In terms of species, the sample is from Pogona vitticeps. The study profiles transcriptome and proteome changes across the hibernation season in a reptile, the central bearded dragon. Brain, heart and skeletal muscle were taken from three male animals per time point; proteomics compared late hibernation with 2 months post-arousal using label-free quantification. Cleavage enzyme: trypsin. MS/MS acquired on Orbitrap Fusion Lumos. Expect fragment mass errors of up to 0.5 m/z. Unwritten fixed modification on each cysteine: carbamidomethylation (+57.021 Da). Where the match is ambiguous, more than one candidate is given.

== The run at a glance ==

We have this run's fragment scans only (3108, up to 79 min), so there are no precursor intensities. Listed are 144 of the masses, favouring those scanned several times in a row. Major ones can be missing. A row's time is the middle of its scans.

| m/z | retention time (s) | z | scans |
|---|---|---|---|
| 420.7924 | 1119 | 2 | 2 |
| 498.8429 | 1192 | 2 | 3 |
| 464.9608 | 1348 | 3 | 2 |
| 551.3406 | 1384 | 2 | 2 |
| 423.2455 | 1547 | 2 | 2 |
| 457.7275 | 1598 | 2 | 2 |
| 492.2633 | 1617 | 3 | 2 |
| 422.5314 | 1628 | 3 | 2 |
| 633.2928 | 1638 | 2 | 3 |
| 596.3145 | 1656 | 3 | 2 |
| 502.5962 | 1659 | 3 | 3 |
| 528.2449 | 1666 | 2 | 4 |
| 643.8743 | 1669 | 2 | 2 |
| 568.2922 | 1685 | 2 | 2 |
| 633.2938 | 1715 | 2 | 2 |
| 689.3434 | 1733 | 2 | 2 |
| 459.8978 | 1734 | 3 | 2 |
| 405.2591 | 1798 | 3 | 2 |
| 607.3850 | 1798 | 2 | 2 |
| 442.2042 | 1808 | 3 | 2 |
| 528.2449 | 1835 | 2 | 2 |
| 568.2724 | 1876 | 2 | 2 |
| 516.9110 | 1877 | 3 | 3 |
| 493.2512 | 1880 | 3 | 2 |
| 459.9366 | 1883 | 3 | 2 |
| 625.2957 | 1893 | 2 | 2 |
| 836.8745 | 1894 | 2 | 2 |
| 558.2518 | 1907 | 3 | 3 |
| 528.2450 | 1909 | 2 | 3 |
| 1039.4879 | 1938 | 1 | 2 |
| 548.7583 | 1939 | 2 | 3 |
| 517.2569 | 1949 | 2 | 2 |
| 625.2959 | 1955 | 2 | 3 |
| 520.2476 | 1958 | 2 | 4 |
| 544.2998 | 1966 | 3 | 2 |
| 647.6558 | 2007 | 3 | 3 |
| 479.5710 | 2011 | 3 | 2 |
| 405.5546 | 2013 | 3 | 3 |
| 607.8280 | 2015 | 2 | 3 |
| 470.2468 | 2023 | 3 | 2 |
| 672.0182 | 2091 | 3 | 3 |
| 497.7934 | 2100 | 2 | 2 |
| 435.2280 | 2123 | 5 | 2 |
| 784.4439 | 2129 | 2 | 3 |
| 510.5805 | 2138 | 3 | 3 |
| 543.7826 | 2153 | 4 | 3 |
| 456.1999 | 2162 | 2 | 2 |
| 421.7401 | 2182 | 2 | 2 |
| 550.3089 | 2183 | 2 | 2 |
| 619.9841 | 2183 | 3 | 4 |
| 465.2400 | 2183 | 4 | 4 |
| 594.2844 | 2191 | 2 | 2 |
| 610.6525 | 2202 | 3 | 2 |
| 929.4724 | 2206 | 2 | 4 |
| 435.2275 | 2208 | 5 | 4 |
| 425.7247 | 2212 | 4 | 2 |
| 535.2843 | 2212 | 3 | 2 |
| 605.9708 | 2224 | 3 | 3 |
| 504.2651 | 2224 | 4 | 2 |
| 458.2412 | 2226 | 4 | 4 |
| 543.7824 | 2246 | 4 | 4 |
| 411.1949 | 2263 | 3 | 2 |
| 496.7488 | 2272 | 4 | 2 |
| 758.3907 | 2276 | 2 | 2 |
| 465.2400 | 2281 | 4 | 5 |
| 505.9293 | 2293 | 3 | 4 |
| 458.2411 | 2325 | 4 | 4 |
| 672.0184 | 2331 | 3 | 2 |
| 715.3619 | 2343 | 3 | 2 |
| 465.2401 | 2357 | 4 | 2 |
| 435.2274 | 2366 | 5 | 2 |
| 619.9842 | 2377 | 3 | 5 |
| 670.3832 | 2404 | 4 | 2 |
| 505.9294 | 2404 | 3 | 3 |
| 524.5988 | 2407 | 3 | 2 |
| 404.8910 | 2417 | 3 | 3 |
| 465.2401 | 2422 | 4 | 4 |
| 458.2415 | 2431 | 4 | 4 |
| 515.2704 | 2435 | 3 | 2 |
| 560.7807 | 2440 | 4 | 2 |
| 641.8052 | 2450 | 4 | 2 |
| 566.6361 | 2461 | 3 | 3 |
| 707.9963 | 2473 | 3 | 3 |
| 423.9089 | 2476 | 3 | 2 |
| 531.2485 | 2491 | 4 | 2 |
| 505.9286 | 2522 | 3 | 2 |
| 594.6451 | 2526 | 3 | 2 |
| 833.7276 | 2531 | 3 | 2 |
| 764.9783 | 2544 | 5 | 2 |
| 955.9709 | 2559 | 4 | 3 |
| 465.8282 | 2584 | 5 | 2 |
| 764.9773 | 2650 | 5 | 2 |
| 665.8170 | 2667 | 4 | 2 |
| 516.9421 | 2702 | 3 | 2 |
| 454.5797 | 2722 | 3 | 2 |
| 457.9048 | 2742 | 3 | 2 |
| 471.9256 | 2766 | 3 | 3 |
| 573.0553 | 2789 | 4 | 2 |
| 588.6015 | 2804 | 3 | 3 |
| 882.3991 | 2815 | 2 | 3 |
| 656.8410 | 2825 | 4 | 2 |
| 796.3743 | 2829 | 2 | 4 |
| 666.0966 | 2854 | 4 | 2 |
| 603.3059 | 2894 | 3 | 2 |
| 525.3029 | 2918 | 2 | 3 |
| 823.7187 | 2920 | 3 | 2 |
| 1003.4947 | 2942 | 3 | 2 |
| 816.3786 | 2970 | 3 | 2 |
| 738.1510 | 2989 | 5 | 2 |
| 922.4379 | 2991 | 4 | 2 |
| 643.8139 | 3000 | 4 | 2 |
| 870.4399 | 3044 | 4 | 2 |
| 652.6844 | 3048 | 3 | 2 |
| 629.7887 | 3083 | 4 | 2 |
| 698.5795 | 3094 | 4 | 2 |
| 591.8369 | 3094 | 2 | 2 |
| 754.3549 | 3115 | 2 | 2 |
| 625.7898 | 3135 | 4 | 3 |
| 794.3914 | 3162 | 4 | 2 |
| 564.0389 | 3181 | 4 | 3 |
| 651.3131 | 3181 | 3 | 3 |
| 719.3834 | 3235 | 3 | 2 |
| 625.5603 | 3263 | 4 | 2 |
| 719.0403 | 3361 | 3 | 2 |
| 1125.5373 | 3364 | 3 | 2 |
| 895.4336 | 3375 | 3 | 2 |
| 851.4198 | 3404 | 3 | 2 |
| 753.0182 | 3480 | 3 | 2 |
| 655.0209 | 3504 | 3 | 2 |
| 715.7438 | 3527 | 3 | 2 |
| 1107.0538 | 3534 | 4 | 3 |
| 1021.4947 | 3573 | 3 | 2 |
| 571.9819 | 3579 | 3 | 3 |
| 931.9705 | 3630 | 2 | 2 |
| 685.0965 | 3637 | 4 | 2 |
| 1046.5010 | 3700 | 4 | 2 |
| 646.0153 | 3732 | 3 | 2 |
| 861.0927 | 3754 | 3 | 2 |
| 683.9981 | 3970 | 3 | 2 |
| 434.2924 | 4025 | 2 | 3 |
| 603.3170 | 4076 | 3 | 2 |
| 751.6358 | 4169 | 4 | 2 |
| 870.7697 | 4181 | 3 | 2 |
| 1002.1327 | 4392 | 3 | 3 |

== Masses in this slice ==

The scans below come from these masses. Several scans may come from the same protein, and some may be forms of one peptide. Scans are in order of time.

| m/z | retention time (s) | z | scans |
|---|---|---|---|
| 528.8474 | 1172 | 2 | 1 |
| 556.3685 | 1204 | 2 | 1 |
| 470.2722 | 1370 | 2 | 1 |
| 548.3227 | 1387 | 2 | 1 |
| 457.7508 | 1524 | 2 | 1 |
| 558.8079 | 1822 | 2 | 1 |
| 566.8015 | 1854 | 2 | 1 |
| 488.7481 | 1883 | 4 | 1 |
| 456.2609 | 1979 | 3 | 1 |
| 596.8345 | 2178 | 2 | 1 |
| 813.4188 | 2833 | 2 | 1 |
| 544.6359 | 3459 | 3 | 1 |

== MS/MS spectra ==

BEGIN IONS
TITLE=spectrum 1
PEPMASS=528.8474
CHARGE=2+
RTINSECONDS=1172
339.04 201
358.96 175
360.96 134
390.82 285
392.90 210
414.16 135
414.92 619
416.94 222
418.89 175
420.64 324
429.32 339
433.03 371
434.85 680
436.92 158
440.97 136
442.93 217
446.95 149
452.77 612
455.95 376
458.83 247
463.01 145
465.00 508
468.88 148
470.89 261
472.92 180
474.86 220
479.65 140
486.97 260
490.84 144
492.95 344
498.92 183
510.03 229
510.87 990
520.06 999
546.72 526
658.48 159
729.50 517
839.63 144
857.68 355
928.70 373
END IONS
Likeliest peptide: not identified

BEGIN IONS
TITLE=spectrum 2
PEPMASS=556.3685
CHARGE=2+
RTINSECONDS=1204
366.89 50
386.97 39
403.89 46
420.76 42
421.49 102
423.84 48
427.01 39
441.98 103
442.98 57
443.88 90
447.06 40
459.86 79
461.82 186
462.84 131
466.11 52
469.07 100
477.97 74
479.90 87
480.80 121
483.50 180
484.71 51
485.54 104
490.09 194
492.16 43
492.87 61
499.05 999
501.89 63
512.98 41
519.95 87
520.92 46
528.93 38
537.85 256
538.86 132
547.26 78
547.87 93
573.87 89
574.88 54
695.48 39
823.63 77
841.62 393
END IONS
Likeliest peptide: KISRKPLAAK (confidence 30%)
From: Ras suppressor protein 1 (RSU1, A0A6J0USR3), if the peptide is right
Fragment matches: 499.05 y5, 485.54 b4, 823.63 b7 +KPL, 483.50 b9^2+ or y9-H2O^2+

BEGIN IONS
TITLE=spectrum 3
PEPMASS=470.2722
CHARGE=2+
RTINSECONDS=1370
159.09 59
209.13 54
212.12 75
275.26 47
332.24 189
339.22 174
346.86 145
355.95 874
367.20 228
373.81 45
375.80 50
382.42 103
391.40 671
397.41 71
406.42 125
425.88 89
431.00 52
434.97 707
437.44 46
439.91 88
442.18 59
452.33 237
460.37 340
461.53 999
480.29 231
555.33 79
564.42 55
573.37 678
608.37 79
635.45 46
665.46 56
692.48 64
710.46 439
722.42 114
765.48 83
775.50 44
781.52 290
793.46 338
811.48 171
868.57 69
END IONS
Likeliest peptide: ASAHLKGGAK (confidence 99%)
From: Glyceraldehyde-3-phosphate dehydrogenase (GAPDH, A0A6J0UNX2)
Fragment matches: 275.26 y3 +GAK, 332.24 y4 +G, 460.37 y5 +K, 573.37 y6 +L, 710.46 y7 +H, 355.95 y7^2+, 781.52 y8 +A, 391.40 y8^2+, 868.57 y9 +S, 434.97 y9^2+, 159.09 b2 +AS, 367.20 b4 +AH, 480.29 b5 +L, 608.37 b6 +K, 665.46 b7 +G, 722.42 b8 +G, 793.46 b9 +A, 555.33 y6-H2O, 692.48 y7-H2O, 425.88 y9-H2O^2+, 212.12 b3-H2O, 775.50 b9-H2O, 339.22 a4, 452.33 a5, 765.48 a9, 461.53 precursor-H2O^2+

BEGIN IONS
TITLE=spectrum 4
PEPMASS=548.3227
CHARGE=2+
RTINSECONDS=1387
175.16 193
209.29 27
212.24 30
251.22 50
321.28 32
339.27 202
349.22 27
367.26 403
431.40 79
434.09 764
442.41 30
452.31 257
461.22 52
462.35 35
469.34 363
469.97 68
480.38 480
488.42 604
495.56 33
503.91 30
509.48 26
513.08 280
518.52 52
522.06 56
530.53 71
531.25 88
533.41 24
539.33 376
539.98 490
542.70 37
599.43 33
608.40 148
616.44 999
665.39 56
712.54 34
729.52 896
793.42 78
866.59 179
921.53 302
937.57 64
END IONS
Against scan 3, the neutral mass is about 156.10 Da heavier. The peaks in common include scan 3's b4, b5, b6, b7 and b9. Shifted by that mass: scan 3's y3 to 431.40 (y4 here), y4 to 488.42 (y5 here), y5 to 616.44 (y6 here), y6 to 729.52 (y7 here), y7 to 866.59 (y8 here).
Likeliest peptide: ASAHLKGGAKR (confidence 99%)
From: Glyceraldehyde-3-phosphate dehydrogenase (GAPDH, A0A6J0UNX2)
Fragment matches: 175.16 y1 +R, 431.40 y4 +GAK, 488.42 y5 +G, 616.44 y6 +K, 729.52 y7 +L, 866.59 y8 +H, 434.09 y8^2+, 937.57 y9 +A, 469.34 y9^2+, 513.08 y10^2+ +S, 367.26 b4, 480.38 b5 +L, 608.40 b6 +K, 665.39 b7 +G, 793.42 b9 +GA, 921.53 b10 +K, 599.43 y6-NH3, 712.54 y7-NH3, 212.24 b3-H2O, 349.22 b4-H2O, 339.27 a4, 452.31 a5 or b10-H2O^2+, 539.33 precursor-H2O^2+

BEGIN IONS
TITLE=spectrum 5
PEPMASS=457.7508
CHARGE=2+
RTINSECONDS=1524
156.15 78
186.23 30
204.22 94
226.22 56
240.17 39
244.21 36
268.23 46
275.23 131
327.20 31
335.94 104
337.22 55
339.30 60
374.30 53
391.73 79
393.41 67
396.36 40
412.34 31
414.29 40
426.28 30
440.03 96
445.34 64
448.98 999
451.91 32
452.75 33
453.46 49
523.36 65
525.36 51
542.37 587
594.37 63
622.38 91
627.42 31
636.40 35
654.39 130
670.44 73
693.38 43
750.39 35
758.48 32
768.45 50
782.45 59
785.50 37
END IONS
Likeliest peptide: EDKPAVAGK (confidence 99%)
From: Heat shock protein beta-6 (HSPB6, A0A6J0VBQ9)
Fragment matches: 204.22 y2 +GK, 275.23 y3 +A, 374.30 y4 +V, 445.34 y5 +A, 542.37 y6 +P, 670.44 y7 +K, 335.94 y7^2+, 785.50 y8 +D, 393.41 y8^2+, 186.23 y2-H2O, 525.36 y6-NH3, 523.36 b5-H2O, 622.38 b6-H2O, 693.38 b7-H2O, 750.39 b8-H2O, 448.98 precursor-H2O^2+

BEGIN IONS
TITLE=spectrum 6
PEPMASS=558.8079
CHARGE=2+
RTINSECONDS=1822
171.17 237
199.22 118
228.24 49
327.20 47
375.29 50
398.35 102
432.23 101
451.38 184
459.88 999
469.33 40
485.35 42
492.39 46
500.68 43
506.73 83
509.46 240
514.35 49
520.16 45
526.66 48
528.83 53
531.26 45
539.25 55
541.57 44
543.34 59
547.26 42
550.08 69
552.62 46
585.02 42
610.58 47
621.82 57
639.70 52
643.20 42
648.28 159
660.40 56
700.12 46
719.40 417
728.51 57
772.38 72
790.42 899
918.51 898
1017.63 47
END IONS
Likeliest peptide: VVKAASEGPMK (confidence 99%)
From: Glyceraldehyde-3-phosphate dehydrogenase (GAPDH, A0A6J0UNX2)
Fragment matches: 375.29 y3 +PMK, 432.23 y4 +G, 648.28 y6 +SE, 719.40 y7 +A, 790.42 y8 +A, 918.51 y9 +K, 459.88 y9^2+, 1017.63 y10 +V, 509.46 y10^2+, 199.22 b2 +VV, 327.20 b3 +K, 398.35 b4 +A, 469.33 b5 +A, 543.34 y5-H2O, 772.38 y8-H2O, 451.38 b5-H2O, 171.17 a2

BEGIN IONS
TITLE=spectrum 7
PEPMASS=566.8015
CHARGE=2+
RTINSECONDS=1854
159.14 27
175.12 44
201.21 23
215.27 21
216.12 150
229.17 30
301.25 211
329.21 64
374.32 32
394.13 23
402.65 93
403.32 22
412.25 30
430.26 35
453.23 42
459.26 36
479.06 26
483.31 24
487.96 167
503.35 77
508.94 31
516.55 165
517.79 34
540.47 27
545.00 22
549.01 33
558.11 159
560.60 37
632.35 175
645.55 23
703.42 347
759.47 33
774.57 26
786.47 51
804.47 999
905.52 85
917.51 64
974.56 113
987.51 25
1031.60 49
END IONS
Likeliest peptide: TGGITAEEAKR (confidence 99%)
From: ATP-dependent 6-phosphofructokinase (LOC110071755, A0ABM5FPD7)
Fragment matches: 175.12 y1 +R, 374.32 y3 +AK, 503.35 y4 +E, 632.35 y5 +E, 703.42 y6 +A, 804.47 y7 +T, 402.65 y7^2+, 917.51 y8 +I, 459.26 y8^2+, 974.56 y9 +G, 487.96 y9^2+, 1031.60 y10 +G, 516.55 y10^2+, 159.14 b2 +TG, 216.12 b3 +G, 329.21 b4 +I, 430.26 b5 +T, 759.47 b8 +AEE, 786.47 y7-H2O, 412.25 b5-H2O, 483.31 b6-H2O, 301.25 a4, 558.11 precursor-H2O^2+

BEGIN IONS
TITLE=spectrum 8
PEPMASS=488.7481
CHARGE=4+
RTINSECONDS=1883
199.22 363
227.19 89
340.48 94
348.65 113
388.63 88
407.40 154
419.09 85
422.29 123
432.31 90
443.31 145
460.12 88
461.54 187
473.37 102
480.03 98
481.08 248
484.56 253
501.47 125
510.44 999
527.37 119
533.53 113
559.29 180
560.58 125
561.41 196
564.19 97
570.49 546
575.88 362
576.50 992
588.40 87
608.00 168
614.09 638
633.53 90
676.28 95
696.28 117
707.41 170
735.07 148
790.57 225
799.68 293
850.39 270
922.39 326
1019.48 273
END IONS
Likeliest peptide: LIKEGKYTPPEHHCDK (confidence 99%)
From: NADH dehydrogenase [ubiquinone] iron-sulfur protein 5 (NDUFS5, A0A6J0UDM3)
Fragment matches: 422.29 y3 +CDK, 559.29 y4 +H, 696.28 y5 +H, 348.65 y5^2+, 922.39 y7 +PE, 1019.48 y8 +P, 510.44 y8^2+, 735.07 y12^2+, 799.68 y13^2+ +E, 533.53 y13^3+, 614.09 y15^3+ +IK, 227.19 b2 +LI, 790.57 y13-H2O^2+, 199.22 a2

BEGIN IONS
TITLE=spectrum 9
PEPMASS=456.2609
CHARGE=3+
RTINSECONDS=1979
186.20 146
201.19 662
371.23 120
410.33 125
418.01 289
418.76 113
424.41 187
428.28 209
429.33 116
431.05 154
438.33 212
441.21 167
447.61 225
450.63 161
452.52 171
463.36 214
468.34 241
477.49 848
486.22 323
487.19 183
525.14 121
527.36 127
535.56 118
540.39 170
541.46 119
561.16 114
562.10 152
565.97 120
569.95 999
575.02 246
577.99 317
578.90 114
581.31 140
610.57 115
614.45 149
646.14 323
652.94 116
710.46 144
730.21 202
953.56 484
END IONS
Likeliest peptide: DIGKPLEKGPKGQ (confidence 99%)
From: Endothelial differentiation-related factor 1 (EDF1, A0A6J0UY48)
Fragment matches: 486.22 y5, 614.45 y6 +K, 953.56 y9 +PLE, 477.49 y9^2+, 569.95 y11^2+ +GK, 441.21 b8^2+, 201.19 a2, 468.34 y5-H2O or y9-H2O^2+, 450.63 precursor-H2O^3+

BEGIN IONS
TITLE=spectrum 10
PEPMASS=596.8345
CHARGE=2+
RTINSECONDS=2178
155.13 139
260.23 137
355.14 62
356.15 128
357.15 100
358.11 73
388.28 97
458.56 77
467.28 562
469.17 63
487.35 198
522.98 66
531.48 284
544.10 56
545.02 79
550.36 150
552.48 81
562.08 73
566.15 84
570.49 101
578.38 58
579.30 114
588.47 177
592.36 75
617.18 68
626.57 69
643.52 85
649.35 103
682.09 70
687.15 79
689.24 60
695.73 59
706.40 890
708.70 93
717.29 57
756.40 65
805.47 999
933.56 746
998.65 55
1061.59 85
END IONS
Likeliest peptide: MKKVGVNGFGR (confidence 99%)
From: Glyceraldehyde-3-phosphate dehydrogenase (GAPDH, A0A6J0UNX2)
Fragment matches: 550.36 y5, 649.35 y6 +V, 706.40 y7 +G, 805.47 y8 +V, 933.56 y9 +K, 467.28 y9^2+, 1061.59 y10 +K, 531.48 y10^2+, 260.23 b2 +MK, 388.28 b3 +K, 487.35 b4 +V, 643.52 b6 +GV

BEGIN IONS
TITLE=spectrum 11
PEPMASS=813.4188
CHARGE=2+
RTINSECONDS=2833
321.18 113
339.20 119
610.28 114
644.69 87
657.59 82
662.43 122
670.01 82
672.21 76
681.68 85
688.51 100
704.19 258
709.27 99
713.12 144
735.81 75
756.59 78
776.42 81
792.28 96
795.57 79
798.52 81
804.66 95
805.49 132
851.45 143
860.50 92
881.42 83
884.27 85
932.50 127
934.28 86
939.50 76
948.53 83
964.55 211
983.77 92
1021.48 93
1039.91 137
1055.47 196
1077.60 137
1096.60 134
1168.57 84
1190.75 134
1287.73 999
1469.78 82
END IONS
Likeliest peptide: NSHPLIIYTPEREG (confidence 99%)
From: Tripartite motif-containing protein 72 (TRIM72, A0A6J0UQD9)
Fragment matches: 688.51 y6, 851.45 y7 +Y, 964.55 y8 +I, 1077.60 y9 +I, 1190.75 y10 +L, 1287.73 y11 +P, 644.69 y11^2+, 713.12 y12^2+ +H, 756.59 y13^2+ +S, 339.20 b3 +NSH, 662.43 b6 +PLI, 321.18 b3-H2O, 804.66 precursor-H2O^2+

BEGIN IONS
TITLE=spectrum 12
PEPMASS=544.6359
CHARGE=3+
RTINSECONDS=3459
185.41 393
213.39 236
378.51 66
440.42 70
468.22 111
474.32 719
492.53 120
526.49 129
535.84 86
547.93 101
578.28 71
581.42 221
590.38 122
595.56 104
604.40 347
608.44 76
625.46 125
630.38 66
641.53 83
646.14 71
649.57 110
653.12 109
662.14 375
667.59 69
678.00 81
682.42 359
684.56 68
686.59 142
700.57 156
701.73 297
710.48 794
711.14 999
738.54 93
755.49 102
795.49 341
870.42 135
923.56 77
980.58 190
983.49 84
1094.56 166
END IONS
Likeliest peptide: VIPDLNGKLTGMAFR (confidence 99%)
From: Glyceraldehyde-3-phosphate dehydrogenase (GAPDH, A0A6J0UNX2)
Fragment matches: 581.42 y5, 682.42 y6 +T, 795.49 y7 +L, 923.56 y8 +K, 980.58 y9 +G, 1094.56 y10 +N, 547.93 y10^2+, 604.40 y11^2+ +L, 662.14 y12^2+ +D, 710.48 y13^2+ +P, 474.32 y13^3+, 526.49 b10^2+, 595.56 y11-H2O^2+, 653.12 y12-H2O^2+, 213.39 b4^2+ or b2

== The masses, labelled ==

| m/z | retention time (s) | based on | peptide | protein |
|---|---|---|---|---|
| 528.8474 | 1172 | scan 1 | unknown | - |
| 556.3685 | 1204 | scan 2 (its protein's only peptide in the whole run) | KISRKPLAAK (only a guess) | RSU1, if the peptide is right (rests on one peptide) |
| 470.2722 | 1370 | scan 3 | ASAHLKGGAK | GAPDH |
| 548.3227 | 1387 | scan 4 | ASAHLKGGAKR | GAPDH |
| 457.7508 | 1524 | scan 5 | EDKPAVAGK | HSPB6 |
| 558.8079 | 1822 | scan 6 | VVKAASEGPMK | GAPDH |
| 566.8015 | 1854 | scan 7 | TGGITAEEAKR | ATP-dependent 6-phosphofructokinase (A0ABM5FPD7) |
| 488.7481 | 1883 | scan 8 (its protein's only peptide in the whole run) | LIKEGKYTPPEHHCDK | NDUFS5 (rests on one peptide) |
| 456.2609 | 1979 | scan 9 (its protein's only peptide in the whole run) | DIGKPLEKGPKGQ | EDF1 (rests on one peptide) |
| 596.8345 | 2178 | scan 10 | MKKVGVNGFGR | GAPDH |
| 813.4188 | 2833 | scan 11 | NSHPLIIYTPEREG | TRIM72 |
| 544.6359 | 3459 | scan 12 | VIPDLNGKLTGMAFR | GAPDH |

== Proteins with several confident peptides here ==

- Scans 3, 4, 6, 10 and 12: 5 peptides of Glyceraldehyde-3-phosphate dehydrogenase (GAPDH, A0A6J0UNX2). These scans cover residues 1-11, 106-116, 218-232 and 259-269 of its 333 residues.